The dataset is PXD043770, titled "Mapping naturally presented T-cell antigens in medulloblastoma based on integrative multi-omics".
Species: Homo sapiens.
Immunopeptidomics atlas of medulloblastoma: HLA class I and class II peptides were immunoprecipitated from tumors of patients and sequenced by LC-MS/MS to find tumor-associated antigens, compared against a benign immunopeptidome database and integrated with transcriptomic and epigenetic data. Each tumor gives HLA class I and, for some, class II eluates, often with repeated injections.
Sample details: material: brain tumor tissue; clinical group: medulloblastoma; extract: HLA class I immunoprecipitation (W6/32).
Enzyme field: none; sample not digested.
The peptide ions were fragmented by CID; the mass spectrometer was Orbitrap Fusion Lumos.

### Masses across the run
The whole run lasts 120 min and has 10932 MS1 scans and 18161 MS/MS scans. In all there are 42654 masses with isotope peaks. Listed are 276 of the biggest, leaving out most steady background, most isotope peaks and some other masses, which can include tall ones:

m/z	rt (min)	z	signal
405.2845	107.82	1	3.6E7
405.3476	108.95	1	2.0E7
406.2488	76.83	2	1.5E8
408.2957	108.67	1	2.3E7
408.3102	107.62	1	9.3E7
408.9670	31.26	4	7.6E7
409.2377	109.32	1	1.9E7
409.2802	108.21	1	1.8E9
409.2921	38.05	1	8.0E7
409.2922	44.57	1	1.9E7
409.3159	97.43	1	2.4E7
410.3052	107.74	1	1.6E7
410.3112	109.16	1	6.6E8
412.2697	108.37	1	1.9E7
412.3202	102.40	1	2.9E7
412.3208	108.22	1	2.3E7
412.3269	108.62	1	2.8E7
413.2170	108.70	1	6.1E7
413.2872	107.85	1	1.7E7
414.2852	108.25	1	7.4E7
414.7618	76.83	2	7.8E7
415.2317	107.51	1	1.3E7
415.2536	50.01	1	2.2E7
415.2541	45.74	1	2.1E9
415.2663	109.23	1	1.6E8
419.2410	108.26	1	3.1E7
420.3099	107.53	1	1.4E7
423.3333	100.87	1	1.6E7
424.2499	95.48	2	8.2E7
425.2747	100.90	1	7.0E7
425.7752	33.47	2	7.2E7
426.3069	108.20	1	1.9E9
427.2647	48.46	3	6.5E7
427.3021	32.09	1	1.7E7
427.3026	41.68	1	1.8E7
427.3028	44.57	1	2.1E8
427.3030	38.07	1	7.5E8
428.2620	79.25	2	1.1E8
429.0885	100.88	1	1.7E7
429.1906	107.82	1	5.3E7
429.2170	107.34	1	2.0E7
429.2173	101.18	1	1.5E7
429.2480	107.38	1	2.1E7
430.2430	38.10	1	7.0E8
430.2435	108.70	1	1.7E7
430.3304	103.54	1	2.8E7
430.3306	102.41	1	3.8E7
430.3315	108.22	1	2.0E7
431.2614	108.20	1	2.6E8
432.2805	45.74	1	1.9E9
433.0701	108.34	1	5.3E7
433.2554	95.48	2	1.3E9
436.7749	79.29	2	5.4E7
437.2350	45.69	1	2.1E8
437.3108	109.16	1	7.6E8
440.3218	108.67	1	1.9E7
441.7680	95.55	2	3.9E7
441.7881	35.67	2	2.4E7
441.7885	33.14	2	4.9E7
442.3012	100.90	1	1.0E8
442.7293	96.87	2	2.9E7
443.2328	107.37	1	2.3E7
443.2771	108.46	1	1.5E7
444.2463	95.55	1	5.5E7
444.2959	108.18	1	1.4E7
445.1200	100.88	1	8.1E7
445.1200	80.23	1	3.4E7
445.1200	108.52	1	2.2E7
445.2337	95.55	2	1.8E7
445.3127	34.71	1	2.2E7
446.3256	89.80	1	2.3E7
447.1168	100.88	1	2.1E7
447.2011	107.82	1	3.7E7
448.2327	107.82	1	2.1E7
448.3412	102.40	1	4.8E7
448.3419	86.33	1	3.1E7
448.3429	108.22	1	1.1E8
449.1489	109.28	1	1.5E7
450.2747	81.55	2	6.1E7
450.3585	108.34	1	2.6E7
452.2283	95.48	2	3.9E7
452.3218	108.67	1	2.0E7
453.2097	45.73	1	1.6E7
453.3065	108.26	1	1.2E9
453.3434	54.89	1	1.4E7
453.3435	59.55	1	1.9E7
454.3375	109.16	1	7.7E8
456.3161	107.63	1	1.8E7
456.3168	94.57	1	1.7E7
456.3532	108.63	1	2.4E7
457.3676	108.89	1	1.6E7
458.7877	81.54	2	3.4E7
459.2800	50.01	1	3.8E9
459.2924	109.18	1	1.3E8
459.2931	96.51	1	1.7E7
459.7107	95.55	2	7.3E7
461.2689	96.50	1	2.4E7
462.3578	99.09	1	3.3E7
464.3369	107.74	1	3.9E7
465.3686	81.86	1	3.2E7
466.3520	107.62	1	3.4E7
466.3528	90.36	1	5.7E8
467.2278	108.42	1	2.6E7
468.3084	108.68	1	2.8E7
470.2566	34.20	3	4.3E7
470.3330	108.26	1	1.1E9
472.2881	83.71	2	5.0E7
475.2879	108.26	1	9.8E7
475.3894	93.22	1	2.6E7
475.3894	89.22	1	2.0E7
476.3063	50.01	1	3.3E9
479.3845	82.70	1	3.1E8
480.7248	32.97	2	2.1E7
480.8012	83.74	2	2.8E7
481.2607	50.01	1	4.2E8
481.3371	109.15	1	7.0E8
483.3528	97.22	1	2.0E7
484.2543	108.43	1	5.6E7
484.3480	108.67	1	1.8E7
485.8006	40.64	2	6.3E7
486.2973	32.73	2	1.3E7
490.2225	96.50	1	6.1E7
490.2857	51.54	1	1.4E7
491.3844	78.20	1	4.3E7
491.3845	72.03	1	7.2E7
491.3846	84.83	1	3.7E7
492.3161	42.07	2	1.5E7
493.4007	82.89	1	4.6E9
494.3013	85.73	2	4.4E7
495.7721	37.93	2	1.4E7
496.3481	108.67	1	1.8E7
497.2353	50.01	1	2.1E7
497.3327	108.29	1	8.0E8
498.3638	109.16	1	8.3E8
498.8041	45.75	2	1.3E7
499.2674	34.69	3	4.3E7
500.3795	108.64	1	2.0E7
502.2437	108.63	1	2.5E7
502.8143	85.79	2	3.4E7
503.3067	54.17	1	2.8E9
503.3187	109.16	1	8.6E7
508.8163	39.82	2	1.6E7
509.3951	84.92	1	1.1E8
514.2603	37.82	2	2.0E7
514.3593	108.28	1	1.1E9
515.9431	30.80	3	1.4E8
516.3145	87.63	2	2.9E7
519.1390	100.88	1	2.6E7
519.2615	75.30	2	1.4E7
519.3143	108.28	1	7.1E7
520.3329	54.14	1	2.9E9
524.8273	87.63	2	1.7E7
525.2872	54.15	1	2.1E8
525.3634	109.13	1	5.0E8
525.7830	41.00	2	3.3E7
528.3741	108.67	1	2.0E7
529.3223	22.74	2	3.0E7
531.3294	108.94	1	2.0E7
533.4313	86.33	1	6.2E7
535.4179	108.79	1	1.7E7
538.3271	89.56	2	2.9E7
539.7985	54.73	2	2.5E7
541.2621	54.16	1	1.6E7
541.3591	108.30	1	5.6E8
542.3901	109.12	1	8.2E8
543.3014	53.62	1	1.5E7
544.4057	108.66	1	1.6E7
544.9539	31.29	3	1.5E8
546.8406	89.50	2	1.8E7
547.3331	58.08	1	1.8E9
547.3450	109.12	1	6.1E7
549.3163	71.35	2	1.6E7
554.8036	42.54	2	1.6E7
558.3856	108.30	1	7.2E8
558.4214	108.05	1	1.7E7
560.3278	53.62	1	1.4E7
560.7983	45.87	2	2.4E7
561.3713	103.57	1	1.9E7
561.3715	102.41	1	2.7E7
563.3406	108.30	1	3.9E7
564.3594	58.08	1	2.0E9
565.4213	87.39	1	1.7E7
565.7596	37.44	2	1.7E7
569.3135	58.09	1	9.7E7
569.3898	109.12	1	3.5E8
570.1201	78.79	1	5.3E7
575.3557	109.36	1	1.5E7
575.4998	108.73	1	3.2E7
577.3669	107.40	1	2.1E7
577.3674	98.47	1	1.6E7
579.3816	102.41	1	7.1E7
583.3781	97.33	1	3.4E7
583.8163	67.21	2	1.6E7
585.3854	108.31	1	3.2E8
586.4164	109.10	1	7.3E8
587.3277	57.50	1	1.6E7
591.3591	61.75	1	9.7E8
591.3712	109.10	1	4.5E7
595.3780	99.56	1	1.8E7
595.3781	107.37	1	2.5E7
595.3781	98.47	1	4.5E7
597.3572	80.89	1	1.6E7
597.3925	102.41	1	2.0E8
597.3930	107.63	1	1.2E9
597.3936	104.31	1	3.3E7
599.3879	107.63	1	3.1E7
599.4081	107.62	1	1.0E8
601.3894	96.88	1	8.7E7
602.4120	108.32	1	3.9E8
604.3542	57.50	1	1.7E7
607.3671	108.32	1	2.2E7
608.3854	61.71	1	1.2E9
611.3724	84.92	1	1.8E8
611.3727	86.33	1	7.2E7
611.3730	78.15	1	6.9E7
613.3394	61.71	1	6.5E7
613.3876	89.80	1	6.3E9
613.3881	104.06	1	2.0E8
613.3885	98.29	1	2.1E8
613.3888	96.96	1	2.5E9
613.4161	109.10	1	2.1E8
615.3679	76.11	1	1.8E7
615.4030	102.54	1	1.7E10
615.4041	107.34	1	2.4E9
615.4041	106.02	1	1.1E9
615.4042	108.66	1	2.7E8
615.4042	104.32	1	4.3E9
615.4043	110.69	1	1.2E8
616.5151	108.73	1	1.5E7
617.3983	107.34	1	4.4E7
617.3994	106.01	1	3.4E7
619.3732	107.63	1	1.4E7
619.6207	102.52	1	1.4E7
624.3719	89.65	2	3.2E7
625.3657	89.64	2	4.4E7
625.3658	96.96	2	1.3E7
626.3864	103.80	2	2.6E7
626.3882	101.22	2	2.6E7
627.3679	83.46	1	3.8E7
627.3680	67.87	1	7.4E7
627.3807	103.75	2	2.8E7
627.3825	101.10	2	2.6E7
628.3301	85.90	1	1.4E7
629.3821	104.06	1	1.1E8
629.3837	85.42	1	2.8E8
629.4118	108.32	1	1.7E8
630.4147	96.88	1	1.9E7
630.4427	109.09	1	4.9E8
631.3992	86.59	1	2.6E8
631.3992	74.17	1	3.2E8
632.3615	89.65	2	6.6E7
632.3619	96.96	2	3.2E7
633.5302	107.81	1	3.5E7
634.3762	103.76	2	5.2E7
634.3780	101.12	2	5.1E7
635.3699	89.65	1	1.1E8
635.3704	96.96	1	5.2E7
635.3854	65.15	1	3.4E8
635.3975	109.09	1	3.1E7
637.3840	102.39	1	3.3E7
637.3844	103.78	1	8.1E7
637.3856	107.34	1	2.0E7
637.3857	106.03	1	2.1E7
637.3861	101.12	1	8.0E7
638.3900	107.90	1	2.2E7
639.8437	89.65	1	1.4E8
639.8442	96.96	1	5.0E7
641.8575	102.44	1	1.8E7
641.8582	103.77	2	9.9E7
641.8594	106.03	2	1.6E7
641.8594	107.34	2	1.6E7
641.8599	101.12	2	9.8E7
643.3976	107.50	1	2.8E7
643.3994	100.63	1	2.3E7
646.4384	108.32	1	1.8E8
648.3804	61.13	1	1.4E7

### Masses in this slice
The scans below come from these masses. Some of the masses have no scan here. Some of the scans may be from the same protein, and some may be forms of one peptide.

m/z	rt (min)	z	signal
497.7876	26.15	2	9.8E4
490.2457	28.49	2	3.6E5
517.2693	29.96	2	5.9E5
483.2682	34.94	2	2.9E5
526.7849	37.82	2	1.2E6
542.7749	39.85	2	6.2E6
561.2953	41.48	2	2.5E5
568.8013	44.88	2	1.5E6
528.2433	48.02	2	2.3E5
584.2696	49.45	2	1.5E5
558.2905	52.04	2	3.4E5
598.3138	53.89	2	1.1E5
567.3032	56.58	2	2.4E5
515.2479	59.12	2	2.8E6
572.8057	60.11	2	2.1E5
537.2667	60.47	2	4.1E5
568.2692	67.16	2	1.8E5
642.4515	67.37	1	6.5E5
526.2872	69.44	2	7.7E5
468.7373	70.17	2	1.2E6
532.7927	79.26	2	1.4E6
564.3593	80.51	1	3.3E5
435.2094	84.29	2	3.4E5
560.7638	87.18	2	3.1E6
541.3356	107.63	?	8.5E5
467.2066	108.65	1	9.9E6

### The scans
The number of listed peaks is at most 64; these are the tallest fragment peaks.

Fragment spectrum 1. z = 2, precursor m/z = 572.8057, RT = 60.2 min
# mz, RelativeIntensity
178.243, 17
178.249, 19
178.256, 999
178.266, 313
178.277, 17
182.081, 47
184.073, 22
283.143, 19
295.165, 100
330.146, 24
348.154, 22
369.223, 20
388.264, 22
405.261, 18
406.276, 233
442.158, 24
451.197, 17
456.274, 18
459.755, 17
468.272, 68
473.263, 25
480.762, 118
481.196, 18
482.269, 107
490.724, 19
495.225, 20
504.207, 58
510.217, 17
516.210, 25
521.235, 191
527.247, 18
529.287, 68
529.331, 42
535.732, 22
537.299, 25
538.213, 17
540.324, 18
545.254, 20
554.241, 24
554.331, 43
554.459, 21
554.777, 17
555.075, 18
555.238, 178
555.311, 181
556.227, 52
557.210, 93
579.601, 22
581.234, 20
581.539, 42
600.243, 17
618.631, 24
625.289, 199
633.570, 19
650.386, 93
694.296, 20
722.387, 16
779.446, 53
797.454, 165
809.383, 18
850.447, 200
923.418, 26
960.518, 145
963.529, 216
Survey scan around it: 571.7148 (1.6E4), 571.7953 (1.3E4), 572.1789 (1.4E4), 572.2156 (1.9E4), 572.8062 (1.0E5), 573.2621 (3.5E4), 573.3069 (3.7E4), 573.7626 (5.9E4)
Explained peaks:
y1	182.08
y2	295.17
y5	650.39
y6	797.45
y7	960.52
y7^2	480.76
y8^2	529.29
b3	348.15
b4	495.23
b6	722.39
b7	850.45
b8	963.53
b8^2	482.27
b3-18	330.15
b8-18^2	473.26
Proposed peptide: SPYFKVQLY (99%)
Protein: Pre-mRNA-splicing factor 38B (PRPF38B, Q5VTL8)

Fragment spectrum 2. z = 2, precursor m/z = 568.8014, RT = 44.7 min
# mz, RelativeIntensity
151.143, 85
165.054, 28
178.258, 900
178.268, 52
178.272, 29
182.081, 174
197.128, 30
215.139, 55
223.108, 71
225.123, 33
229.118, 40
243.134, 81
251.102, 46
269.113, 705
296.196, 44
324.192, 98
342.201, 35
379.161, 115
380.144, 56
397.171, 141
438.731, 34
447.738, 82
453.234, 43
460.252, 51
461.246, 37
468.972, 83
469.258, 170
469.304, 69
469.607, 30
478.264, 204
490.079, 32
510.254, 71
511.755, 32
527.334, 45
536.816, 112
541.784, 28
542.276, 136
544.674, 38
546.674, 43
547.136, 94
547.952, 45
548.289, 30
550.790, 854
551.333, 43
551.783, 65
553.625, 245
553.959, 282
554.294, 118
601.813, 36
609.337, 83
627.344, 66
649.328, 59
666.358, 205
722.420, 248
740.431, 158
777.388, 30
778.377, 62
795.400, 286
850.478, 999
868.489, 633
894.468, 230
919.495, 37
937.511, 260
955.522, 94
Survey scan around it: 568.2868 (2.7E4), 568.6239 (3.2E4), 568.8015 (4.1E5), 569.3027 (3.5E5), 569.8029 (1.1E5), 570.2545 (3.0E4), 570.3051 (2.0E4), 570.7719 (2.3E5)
Explained peaks:
y1	182.08
y2	269.11
y3	397.17
y4	510.25
y5	666.36
y6	795.40
y7	894.47
y7^2	447.74
b2	243.13
b3	342.20
b5	627.34
b6	740.43
b7	868.49
b8	955.52
b8^2	478.26
y2-18	251.10
y3-18	379.16
y3-17	380.14
y5-17	649.33
y6-18	777.39
y6-17	778.38
y7-18^2	438.73
b2-18	225.12
b3-18	324.19
b4-18	453.23
b5-18	609.34
b6-18	722.42
b7-18	850.48
b8-18	937.51
b8-18^2	469.26
a2	215.14
VE internal	229.12
Proposed peptide: ELVERLQSY (99%)
Protein: Splicing factor 3B subunit 2 (SF3B2, Q13435)

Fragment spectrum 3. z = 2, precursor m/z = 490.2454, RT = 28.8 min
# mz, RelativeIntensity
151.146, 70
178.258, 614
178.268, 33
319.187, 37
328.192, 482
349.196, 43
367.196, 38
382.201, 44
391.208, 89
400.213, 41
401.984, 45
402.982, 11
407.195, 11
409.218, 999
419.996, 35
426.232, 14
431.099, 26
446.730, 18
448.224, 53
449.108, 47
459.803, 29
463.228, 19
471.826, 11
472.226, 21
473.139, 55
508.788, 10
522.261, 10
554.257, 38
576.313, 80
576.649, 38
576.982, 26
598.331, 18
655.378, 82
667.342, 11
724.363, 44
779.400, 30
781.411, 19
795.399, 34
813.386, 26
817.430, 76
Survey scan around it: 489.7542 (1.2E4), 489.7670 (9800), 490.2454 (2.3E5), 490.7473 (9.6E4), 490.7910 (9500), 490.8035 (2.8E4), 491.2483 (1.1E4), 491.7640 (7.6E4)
Explained peaks:
y4	554.26
y5	667.34
y6	724.36
y7	795.40
y8^2	446.73
b5	426.23
Proposed peptide: SPAGLSREY (90%)
Protein: GTP-binding protein Rit1 (RIT1, Q92963)

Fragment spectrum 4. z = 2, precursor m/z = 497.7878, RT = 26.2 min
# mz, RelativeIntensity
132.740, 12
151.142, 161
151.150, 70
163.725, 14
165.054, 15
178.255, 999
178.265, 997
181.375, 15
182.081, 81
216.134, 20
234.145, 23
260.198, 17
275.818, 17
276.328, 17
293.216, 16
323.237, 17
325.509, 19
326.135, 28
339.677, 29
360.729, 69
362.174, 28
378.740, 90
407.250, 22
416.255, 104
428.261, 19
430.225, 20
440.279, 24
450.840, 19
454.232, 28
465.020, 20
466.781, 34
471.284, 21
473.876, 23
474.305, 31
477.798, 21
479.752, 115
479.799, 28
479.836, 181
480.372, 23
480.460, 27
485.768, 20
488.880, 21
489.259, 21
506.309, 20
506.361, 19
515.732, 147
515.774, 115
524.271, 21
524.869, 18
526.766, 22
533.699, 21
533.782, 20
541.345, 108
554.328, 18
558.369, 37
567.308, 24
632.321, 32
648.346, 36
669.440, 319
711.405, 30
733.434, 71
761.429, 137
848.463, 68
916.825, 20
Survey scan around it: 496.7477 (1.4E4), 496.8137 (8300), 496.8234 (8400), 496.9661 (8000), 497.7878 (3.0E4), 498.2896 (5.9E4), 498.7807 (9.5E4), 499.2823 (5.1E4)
Explained peaks:
y1	182.08
y3	326.14
y4	454.23
y5	567.31
b4	428.26
b5	541.35
b6	669.44
b7^2	378.74
b8^2	407.25
Proposed peptide: SRIALKSGY (99%)
Protein: Protein FRG1 (FRG1, Q14331)

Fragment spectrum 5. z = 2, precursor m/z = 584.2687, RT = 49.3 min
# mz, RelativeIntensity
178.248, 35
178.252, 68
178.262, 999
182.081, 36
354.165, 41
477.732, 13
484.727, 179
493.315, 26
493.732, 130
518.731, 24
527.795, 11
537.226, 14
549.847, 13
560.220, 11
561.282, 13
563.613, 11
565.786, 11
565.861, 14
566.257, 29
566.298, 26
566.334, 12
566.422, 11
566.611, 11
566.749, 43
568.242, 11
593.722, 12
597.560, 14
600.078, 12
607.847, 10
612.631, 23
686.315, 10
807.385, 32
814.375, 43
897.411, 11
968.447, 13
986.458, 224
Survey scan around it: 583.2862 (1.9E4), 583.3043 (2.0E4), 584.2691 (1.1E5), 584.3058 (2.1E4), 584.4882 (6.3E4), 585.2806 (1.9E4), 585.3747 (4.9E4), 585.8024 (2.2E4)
Explained peaks:
y1	182.08
y3	354.17
b6	686.32
b7	814.38
b9	986.46
b5-17	568.24
b8-18	897.41
b9-18	968.45
Proposed peptide: NPPEFTQTAY (90%)
Protein: Protocadherin Fat 1 (FAT1, Q14517)

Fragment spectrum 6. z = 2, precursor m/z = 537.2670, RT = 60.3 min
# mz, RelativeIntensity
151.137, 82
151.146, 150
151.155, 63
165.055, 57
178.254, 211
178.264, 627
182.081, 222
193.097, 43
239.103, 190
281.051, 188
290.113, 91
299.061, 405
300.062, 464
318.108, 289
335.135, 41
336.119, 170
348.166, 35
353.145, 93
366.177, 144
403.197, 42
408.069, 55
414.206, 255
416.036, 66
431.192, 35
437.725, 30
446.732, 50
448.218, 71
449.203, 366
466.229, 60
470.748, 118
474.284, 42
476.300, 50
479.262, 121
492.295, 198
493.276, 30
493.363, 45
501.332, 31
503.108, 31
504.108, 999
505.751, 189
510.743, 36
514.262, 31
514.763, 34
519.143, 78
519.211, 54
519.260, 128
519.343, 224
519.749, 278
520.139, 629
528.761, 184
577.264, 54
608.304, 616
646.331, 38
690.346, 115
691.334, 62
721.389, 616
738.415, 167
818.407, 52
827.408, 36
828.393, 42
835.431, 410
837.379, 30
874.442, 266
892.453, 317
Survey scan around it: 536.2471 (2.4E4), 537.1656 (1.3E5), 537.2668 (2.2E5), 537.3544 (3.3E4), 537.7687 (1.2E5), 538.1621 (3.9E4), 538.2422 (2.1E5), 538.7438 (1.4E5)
Explained peaks:
y1	182.08
y2	239.10
y3	353.15
y4	466.23
b3	366.18
b4	479.26
b5	608.30
b6	721.39
b7	835.43
b8	892.45
b8^2	446.73
y3-18	335.14
y3-17	336.12
y4-18	448.22
y4-17	449.20
y5-18	577.26
y6-18	690.35
y6-17	691.33
y7-18	827.41
y7-17	828.39
y7-18^2	414.21
y8-18^2	470.75
b3-18	348.17
b7-17	818.41
b8-18	874.44
b8-18^2	437.73
LHIE internal	493.28
Proposed peptide: DLHIELNGY (99%)
Protein: CASP8 and FADD-like apoptosis regulator (CFLAR, O15519)

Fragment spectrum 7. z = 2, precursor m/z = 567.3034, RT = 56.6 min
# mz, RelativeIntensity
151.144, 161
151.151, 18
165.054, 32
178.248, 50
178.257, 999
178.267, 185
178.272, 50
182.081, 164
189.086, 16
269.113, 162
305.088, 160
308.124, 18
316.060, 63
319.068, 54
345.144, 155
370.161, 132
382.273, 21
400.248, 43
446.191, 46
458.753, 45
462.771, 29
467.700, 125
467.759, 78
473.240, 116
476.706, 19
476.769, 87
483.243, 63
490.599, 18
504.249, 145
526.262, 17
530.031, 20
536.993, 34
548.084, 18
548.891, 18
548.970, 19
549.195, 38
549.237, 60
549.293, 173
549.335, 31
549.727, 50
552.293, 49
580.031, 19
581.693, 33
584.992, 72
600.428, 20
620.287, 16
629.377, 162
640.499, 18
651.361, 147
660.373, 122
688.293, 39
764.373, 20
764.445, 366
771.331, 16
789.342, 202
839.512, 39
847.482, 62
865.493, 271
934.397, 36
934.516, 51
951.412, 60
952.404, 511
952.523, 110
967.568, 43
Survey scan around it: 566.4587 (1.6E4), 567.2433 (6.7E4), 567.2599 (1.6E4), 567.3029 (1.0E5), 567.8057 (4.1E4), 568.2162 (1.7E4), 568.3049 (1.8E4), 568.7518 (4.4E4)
Explained peaks:
y1	182.08
y2	269.11
y3	370.16
y4	483.24
b5	552.29
b6	651.36
b7	764.45
b8	865.49
b9	952.52
b9^2	476.77
b8-18	847.48
b9-18	934.52
b9-18^2	467.76
Proposed peptide: APFHVVITSY (99%)
Protein: Chromatin-remodeling ATPase INO80 (INO80, Q9ULG1)

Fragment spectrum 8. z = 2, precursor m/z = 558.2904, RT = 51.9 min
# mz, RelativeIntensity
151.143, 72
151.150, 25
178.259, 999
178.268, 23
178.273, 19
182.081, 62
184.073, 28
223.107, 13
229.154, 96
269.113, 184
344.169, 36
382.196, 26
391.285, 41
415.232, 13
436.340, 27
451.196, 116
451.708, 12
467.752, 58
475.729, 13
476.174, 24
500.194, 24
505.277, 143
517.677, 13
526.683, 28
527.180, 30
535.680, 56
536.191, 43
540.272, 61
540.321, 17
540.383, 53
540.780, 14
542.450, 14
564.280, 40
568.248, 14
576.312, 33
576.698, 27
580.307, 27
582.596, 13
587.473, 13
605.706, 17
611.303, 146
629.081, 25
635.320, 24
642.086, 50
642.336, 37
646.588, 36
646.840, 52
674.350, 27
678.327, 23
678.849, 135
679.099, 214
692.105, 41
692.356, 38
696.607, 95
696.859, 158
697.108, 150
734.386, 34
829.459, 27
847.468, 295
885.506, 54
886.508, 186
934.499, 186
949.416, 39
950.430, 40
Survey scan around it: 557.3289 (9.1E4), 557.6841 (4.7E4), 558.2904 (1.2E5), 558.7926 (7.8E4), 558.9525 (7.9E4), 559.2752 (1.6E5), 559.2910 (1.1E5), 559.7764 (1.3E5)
Explained peaks:
y1	182.08
y2	269.11
y3	382.20
y5	540.27
y6	611.30
b5	505.28
b6	576.31
b8	734.39
b9	847.47
b10	934.50
y7-18	692.36
b9-18	829.46
Proposed peptide: NPPPVAGTISY (99%)
Protein: Histone acetyltransferase KAT2B (KAT2B, Q92831)

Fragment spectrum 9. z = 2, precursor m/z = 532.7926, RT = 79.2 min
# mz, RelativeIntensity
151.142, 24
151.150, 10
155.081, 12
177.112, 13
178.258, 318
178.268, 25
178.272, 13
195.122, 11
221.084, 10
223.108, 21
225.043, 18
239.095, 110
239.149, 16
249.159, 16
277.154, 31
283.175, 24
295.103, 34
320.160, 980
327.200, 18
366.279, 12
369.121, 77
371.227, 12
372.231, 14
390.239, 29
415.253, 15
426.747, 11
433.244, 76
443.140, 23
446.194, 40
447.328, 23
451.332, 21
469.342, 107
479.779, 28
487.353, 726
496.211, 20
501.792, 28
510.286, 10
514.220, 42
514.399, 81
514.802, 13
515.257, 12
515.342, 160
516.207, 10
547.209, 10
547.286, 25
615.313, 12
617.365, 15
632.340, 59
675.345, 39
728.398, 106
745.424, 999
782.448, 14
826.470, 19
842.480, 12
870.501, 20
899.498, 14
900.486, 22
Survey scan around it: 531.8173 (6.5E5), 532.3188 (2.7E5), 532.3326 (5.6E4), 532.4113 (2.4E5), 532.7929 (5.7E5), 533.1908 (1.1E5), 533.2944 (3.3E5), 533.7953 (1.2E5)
Explained peaks:
y2	223.11
y3	320.16
y4	433.24
y5	547.29
y6	675.35
b2	277.15
b3	390.24
b5	632.34
b6	745.42
b7	842.48
b8	899.50
b3-18	372.23
b5-17	615.31
b6-17	728.40
a2	249.16
PG internal	155.08
Proposed peptide: YIIQNIPGF (99%)
Protein: Testis-specific Y-encoded-like protein 1 (TSPYL1, Q9H0U9)

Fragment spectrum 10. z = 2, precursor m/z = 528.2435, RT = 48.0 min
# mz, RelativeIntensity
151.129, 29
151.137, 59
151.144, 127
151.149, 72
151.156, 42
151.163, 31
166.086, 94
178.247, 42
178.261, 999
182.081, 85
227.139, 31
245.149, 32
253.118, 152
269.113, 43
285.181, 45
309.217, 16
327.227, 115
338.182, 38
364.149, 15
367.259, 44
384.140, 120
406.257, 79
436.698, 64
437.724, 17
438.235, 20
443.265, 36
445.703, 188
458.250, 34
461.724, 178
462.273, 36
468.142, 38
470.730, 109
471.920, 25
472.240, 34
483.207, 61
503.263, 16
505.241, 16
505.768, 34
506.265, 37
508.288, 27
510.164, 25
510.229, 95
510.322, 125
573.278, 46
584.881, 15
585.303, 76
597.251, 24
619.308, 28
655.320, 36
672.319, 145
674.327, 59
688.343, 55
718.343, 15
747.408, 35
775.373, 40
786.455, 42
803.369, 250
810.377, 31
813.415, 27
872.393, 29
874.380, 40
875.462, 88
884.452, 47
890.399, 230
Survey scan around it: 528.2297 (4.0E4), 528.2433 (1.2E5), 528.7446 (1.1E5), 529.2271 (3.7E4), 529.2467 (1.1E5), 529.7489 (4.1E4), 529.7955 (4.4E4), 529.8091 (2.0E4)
Explained peaks:
y1	166.09
y2	253.12
y4	483.21
y8^2	470.73
b5	573.28
b6	674.33
b7	803.37
b8	890.40
b8^2	445.70
y3-18	364.15
y8-18^2	461.72
b8-18	872.39
b8-18^2	436.70
a7	775.37
PRGF internal	458.25
PRGFTE internal	688.34
Proposed peptide: DPRGFTESF (99%)
Protein: General transcription factor 3C polypeptide 1 (GTF3C1, Q12789)
Likely co-fragmented peptide: TAADIFKQY, 2+, precursor 528.77. Ions: y1 182.08, y3 438.24, b5 472.24, y4 585.30, b6 619.31, b7 747.41, y6 813.42, b8 875.46, y7 884.45

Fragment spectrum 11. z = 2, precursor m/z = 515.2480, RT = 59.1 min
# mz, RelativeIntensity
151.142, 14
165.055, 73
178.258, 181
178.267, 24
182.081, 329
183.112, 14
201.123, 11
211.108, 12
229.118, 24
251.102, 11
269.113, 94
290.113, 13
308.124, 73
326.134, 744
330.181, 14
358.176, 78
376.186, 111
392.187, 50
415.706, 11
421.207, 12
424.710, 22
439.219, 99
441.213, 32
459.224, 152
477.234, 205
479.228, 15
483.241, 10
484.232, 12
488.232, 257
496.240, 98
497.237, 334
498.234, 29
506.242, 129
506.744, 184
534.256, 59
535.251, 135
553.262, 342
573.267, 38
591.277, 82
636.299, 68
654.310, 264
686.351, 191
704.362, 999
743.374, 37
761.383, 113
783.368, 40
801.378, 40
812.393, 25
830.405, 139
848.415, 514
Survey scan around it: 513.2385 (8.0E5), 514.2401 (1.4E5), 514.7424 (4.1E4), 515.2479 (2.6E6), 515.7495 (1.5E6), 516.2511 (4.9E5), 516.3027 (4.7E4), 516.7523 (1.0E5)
Explained peaks:
y1	182.08
y2	269.11
y3	326.13
y4	439.22
y5	496.24
y6	553.26
y7	654.31
y8	801.38
b2	229.12
b3	376.19
b4	477.23
b5	534.26
b6	591.28
b7	704.36
b8	761.38
b9	848.42
y2-18	251.10
y3-18	308.12
y4-18	421.21
y6-18	535.25
y7-18	636.30
y8-18	783.37
b2-18	211.11
b3-18	358.18
b4-18	459.22
b6-18	573.27
b7-18	686.35
b8-18	743.37
b9-18	830.41
a2	201.12
prec-18^2	506.24
Proposed peptide: EVFTGGIGSY (99%)
Protein: Terminal nucleotidyltransferase 4B (TENT4B, Q8NDF8)

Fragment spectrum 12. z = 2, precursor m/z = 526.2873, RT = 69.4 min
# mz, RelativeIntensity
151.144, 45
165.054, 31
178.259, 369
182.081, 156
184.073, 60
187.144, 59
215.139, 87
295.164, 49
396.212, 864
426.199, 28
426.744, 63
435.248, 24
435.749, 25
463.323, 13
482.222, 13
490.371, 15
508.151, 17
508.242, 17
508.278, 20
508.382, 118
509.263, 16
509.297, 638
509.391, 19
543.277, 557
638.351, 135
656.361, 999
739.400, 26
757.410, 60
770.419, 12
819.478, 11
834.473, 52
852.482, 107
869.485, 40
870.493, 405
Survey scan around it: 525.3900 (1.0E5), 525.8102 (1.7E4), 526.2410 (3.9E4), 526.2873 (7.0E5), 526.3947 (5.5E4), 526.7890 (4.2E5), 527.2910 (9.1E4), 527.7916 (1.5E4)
Explained peaks:
y1	182.08
y2	295.16
y3	396.21
y4	509.30
b5	543.28
b6	656.36
b7	757.41
b8	870.49
b4-18	426.20
b6-18	638.35
b7-18	739.40
b8-18	852.48
IT-28 internal	187.14
IT internal	215.14
Proposed peptide: ETVNVITLY (95%)
Protein: Tumor susceptibility gene 101 protein (TSG101, Q99816)

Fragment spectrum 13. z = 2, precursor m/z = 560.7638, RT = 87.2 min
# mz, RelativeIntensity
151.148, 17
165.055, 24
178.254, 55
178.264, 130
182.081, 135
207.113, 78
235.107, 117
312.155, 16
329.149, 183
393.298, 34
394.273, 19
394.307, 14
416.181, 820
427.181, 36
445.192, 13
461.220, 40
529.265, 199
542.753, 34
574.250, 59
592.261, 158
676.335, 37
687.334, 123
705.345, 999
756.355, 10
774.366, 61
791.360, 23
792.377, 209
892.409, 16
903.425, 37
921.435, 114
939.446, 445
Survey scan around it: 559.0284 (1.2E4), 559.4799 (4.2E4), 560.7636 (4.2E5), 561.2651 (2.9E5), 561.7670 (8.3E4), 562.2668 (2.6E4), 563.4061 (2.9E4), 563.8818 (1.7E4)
Explained peaks:
y1	182.08
y2	329.15
y3	416.18
y4	529.27
y5	676.34
y6	791.36
y7	892.41
b4	445.19
b5	592.26
b6	705.35
b7	792.38
b8	939.45
b3-18	312.16
b4-18	427.18
b5-18	574.25
b6-18	687.33
b7-18	774.37
b8-18	921.44
SF-28 internal	207.11
SF internal	235.11
Proposed peptide: EVTDFLSFY (99%)
Protein: Glycylpeptide N-tetradecanoyltransferase 1 (NMT1, P30419)

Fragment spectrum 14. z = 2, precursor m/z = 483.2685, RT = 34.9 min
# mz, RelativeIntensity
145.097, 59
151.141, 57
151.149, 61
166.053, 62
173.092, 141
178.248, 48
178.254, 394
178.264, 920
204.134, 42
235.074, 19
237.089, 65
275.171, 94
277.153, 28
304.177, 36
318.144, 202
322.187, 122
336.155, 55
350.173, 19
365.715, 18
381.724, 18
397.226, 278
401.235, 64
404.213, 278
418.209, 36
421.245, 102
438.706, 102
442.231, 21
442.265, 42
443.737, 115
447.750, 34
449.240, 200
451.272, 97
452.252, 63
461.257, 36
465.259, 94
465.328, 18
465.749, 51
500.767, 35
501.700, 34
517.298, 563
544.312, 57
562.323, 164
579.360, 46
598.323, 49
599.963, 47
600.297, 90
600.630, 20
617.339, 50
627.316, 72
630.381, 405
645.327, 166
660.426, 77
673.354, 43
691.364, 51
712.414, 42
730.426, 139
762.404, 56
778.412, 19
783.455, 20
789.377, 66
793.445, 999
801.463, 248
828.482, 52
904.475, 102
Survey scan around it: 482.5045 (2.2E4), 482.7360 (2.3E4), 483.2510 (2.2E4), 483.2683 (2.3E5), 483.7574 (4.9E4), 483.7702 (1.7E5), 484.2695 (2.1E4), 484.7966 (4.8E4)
Explained peaks:
y2	204.13
y3	275.17
y4	404.21
y5	517.30
y6	630.38
y7	793.45
y7^2	397.23
y8^2	447.75
b2	173.09
b3	336.16
b4	449.24
b5	562.32
b6	691.36
b7	762.40
b3-18	318.14
b5-18	544.31
b6-18	673.35
a2	145.10
a4	421.25
YI internal	277.15
Proposed peptide: ATYILEAGK (99%)
Protein: COMM domain-containing protein 3 (COMMD3, Q9UBI1)

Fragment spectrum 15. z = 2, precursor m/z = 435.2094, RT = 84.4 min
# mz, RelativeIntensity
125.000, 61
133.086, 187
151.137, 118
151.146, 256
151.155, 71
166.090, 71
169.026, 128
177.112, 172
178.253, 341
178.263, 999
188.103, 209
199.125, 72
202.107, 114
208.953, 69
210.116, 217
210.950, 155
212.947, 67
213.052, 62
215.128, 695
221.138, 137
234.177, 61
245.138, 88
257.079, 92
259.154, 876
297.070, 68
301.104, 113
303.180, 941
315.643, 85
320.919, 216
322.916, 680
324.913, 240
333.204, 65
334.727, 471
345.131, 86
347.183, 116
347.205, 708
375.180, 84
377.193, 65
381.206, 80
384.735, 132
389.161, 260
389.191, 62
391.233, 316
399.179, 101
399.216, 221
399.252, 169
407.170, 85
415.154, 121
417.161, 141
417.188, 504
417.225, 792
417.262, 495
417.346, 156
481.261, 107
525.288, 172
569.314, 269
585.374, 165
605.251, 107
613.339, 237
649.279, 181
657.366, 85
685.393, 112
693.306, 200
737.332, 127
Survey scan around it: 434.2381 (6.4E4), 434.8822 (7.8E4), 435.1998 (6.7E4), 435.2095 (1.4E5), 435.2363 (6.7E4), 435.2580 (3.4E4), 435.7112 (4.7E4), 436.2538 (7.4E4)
Explained peaks: no ion series assigned
Proposed peptide: unknown

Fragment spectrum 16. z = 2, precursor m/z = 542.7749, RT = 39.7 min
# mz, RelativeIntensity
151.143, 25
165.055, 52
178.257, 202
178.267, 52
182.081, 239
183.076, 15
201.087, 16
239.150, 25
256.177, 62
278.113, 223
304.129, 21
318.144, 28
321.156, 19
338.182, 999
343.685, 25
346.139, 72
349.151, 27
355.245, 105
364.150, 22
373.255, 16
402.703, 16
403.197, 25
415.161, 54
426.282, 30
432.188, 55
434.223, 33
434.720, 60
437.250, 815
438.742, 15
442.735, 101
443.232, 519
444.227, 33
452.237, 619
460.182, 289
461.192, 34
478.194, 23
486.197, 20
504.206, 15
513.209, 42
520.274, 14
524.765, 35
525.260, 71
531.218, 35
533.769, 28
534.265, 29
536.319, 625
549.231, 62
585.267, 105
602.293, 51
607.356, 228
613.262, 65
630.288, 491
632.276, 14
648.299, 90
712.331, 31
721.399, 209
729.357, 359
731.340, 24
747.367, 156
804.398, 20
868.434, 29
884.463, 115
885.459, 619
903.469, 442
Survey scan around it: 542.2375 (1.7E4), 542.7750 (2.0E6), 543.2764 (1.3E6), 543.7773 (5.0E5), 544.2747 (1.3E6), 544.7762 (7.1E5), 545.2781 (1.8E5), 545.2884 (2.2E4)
Explained peaks:
y1	182.08
y2	338.18
y3	437.25
y4	536.32
y5	607.36
y6	721.40
y7	884.46
y7^2	442.74
b2	201.09
b3	364.15
b4	478.19
b5	549.23
b6	648.30
b7	747.37
b8	903.47
b8^2	452.24
y2-17	321.16
y7-17^2	434.22
b2-18	183.08
b3-18	346.14
b4-18	460.18
b5-18	531.22
b6-18	630.29
b7-18	729.36
b8-18	885.46
b8-18^2	443.23
prec-18^2	533.77
prec-17^2	534.27
VR internal	256.18
YN internal	278.11
AYN internal	349.15
VVR internal	355.25
AVVR internal	426.28
Proposed peptide: EAYNAVVRY (99%)
Protein: Formin-like protein 3 (FMNL3, Q8IVF7)

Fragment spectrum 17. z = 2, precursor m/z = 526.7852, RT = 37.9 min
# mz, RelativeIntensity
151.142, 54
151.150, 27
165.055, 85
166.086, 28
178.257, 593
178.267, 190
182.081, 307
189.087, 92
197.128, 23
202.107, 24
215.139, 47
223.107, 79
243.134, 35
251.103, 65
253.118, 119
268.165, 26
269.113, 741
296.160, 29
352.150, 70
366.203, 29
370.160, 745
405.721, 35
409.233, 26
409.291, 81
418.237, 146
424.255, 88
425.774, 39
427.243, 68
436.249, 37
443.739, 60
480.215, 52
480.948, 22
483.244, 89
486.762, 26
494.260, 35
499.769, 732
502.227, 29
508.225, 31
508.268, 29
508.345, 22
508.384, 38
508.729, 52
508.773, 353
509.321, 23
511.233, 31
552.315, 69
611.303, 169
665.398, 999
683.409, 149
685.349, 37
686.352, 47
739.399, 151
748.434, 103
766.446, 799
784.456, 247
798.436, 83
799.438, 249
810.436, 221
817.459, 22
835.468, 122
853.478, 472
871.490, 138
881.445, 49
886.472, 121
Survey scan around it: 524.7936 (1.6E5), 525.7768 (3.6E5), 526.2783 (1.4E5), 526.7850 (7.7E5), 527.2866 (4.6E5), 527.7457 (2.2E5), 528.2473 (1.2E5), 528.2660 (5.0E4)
Explained peaks:
y1	182.08
y2	269.11
y3	370.16
y4	483.24
y5	611.30
y6	739.40
y7	810.44
y7^2	405.72
b2	243.13
b6	683.41
b7	784.46
b8	871.49
b8^2	436.25
y2-18	251.10
y3-18	352.15
b3-18	296.16
b4-18	424.26
b5-18	552.32
b6-18	665.40
b7-18	766.45
b8-18	853.48
b8-18^2	427.24
a2	215.14
TS internal	189.09
Proposed peptide: ELAKQITSY (99%)
Protein: T-complex protein 1 subunit theta (CCT8, P50990)

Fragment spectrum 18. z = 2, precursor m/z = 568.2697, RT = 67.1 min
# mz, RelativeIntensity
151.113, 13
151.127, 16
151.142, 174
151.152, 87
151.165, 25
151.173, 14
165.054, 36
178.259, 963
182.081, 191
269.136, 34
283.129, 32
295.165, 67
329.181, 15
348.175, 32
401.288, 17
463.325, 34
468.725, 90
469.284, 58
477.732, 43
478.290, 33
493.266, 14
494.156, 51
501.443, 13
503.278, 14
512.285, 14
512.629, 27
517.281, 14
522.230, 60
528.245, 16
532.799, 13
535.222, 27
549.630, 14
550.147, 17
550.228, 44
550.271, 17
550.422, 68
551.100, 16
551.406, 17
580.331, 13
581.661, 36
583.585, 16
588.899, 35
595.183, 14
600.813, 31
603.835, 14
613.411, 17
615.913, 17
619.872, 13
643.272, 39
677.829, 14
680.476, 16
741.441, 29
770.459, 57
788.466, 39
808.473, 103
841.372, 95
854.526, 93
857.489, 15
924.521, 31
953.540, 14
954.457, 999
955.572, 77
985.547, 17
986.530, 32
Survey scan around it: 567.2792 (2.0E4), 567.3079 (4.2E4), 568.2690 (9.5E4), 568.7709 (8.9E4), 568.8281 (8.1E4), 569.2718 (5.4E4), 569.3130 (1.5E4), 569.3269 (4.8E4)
Explained peaks:
y1	182.08
y2	295.17
y4	493.27
b5	528.25
b6	643.27
b8	841.37
b9	954.46
Proposed peptide: APFPDDPTLY (90%)
Protein: Astrotactin-1 (ASTN1, O14525)

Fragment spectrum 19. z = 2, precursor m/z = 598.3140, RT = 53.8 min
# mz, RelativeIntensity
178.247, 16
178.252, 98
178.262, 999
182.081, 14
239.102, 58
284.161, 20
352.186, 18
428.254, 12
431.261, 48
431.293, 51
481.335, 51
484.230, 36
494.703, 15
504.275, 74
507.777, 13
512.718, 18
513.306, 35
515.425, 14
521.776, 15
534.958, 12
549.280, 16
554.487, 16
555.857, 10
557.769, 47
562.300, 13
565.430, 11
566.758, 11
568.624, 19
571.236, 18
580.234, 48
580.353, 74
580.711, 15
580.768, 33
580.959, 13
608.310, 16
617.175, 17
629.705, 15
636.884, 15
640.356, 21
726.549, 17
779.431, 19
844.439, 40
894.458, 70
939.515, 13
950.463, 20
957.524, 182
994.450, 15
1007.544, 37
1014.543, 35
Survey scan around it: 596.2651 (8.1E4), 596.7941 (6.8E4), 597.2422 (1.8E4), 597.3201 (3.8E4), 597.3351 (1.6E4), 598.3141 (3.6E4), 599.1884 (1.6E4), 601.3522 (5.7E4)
Explained peaks:
y1	182.08
y2	239.10
y3	352.19
y7	779.43
y8	894.46
y9	1007.54
y9^2	504.28
b8	844.44
b9	957.52
b10	1014.54
b10^2	507.78
b3-18	284.16
b9-18	939.52
GKEL internal	428.25
Proposed peptide: STIDGKELLGY (99%)
Protein: Metabotropic glutamate receptor 8 (GRM8, O00222)

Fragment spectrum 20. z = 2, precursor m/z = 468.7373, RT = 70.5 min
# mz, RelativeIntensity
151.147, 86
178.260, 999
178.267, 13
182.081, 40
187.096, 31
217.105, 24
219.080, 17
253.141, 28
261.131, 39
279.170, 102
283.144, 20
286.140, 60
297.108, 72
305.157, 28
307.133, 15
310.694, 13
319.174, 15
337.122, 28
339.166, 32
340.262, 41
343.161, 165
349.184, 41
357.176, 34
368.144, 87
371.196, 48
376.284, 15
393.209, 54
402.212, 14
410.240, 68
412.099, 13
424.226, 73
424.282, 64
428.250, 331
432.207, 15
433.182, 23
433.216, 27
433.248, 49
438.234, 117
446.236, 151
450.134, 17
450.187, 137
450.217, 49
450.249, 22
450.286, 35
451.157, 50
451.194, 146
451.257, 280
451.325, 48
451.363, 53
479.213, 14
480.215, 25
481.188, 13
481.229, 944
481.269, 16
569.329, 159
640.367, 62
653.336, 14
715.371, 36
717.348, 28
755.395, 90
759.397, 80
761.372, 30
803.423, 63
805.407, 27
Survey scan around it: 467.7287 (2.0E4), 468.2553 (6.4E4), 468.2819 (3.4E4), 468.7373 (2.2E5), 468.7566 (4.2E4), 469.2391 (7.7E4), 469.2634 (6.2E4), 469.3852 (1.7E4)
Explained peaks:
y1	182.08
y2	297.11
y3	368.14
y4	481.23
b3	286.14
b4	343.16
b6	569.33
b7	640.37
b8	755.40
y8-18	803.42
b5-18	438.23
Proposed peptide: DVAGIIADY (99%)
Protein: Beta-citrylglutamate synthase B (RIMKLB, Q9ULI2)

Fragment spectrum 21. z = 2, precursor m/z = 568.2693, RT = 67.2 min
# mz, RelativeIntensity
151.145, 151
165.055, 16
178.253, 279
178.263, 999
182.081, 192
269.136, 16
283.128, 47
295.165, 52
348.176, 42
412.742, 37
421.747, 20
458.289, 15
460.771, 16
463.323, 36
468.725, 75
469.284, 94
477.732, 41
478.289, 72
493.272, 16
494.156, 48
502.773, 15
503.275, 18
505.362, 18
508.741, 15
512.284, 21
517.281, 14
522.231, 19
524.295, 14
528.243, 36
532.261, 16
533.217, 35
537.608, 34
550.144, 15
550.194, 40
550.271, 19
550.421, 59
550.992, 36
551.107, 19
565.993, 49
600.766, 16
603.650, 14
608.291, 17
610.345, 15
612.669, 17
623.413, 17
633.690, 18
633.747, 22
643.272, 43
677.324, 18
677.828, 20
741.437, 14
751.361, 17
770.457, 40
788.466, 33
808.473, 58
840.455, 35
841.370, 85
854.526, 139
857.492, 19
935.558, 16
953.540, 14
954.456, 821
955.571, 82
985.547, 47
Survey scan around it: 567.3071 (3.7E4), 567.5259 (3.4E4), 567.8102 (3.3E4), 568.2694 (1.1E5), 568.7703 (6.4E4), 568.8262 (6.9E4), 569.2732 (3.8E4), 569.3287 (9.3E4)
Same precursor as scan 18 and at about the same time. Recurring here: that scan's b5, b6, b8, b9, y1 and y2.
Explained peaks:
y1	182.08
y2	295.17
y5	608.29
b5	528.24
b6	643.27
b8	841.37
b9	954.46
Proposed peptide: APFPDDPTLY (90%)
Protein: Astrotactin-1 (ASTN1, O14525)

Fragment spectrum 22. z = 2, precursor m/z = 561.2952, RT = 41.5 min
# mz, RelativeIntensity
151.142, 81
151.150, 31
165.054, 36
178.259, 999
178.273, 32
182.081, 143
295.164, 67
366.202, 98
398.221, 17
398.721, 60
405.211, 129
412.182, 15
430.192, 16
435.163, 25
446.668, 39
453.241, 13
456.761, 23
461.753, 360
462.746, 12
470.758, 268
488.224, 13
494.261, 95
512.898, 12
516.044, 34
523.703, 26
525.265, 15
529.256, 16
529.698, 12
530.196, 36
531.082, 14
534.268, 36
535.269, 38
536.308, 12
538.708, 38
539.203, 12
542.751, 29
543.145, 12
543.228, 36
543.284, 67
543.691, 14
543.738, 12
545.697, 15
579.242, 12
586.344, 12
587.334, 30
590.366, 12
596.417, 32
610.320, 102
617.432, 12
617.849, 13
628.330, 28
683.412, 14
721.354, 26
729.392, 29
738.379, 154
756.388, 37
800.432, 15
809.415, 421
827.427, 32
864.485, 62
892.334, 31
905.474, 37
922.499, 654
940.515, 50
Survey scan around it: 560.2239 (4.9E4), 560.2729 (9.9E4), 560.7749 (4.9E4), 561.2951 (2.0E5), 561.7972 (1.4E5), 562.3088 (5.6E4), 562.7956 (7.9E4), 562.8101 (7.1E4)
Explained peaks:
y1	182.08
y2	295.16
y3	366.20
y4	494.26
y7	864.49
b5	628.33
b6	756.39
b7	827.43
b8	940.52
b8^2	470.76
b5-18	610.32
b6-18	738.38
b7-18	809.42
b7-18^2	405.21
b8-18	922.50
b8-18^2	461.75
Proposed peptide: EQKELQALY (99%)
Protein: Eukaryotic translation initiation factor 4 gamma 1 (EIF4G1, Q04637)

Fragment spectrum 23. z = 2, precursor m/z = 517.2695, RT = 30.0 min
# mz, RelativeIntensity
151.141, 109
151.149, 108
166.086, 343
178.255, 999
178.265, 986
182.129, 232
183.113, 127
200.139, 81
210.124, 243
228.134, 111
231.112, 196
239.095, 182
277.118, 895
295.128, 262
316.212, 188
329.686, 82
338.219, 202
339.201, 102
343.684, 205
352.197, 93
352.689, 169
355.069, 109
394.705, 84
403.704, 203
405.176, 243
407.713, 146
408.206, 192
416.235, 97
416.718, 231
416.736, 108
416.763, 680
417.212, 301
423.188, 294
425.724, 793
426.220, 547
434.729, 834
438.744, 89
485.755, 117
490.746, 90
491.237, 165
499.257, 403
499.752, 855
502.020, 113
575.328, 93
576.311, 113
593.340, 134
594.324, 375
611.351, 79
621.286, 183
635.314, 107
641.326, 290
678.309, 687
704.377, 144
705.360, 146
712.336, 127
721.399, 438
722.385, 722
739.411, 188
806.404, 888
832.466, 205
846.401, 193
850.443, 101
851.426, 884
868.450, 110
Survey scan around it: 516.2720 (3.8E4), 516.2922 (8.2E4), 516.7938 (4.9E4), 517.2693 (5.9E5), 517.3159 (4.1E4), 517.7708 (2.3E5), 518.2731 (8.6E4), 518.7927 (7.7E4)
Explained peaks:
y1	166.09
y2	295.13
y3	423.19
y5	621.29
y6	678.31
y7	806.40
y7^2	403.70
b2	228.13
b6	611.35
b7	739.41
b8	868.45
b8^2	434.73
y2-18	277.12
y3-18	405.18
y7-18^2	394.71
b2-18	210.12
b3-18	338.22
b3-17	339.20
b6-18	593.34
b6-17	594.32
b7-18	721.40
b7-17	722.39
b8-18	850.44
b8-17	851.43
b8-18^2	425.72
b8-17^2	426.22
a2	200.14
Proposed peptide: QVKGPTQEF (99%)
Protein: Alpha-2-macroglobulin (A2M, P01023)

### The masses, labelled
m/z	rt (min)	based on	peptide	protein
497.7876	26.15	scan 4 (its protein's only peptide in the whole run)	SRIALKSGY	FRG1 (rests on one peptide)
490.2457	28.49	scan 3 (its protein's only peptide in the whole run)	SPAGLSREY	RIT1 (rests on one peptide)
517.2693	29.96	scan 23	QVKGPTQEF	A2M
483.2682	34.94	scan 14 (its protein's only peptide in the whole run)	ATYILEAGK	COMMD3 (rests on one peptide)
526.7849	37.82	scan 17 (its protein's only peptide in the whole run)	ELAKQITSY	CCT8 (rests on one peptide)
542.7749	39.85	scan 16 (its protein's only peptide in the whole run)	EAYNAVVRY	FMNL3 (rests on one peptide)
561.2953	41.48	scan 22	EQKELQALY	EIF4G1
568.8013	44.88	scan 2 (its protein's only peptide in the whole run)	ELVERLQSY	SF3B2 (rests on one peptide)
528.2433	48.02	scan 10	DPRGFTESF	GTF3C1
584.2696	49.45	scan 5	NPPEFTQTAY	FAT1
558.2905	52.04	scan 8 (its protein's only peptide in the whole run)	NPPPVAGTISY	KAT2B (rests on one peptide)
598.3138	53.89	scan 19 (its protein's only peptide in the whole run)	STIDGKELLGY	GRM8 (rests on one peptide)
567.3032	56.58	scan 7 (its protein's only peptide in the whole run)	APFHVVITSY	INO80 (rests on one peptide)
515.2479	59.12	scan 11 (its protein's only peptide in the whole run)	EVFTGGIGSY	TENT4B (rests on one peptide)
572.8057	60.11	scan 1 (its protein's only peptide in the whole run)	SPYFKVQLY	PRPF38B (rests on one peptide)
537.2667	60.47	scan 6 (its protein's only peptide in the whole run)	DLHIELNGY	CFLAR (rests on one peptide)
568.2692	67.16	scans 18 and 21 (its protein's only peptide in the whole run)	APFPDDPTLY	ASTN1 (rests on one peptide)
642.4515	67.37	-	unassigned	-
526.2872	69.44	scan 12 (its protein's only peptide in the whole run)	ETVNVITLY	TSG101 (rests on one peptide)
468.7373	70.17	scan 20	DVAGIIADY	RIMKLB
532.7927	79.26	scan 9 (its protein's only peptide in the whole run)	YIIQNIPGF	TSPYL1 (rests on one peptide)
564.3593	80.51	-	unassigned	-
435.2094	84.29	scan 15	unassigned	-
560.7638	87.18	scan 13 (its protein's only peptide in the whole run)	EVTDFLSFY	NMT1 (rests on one peptide)
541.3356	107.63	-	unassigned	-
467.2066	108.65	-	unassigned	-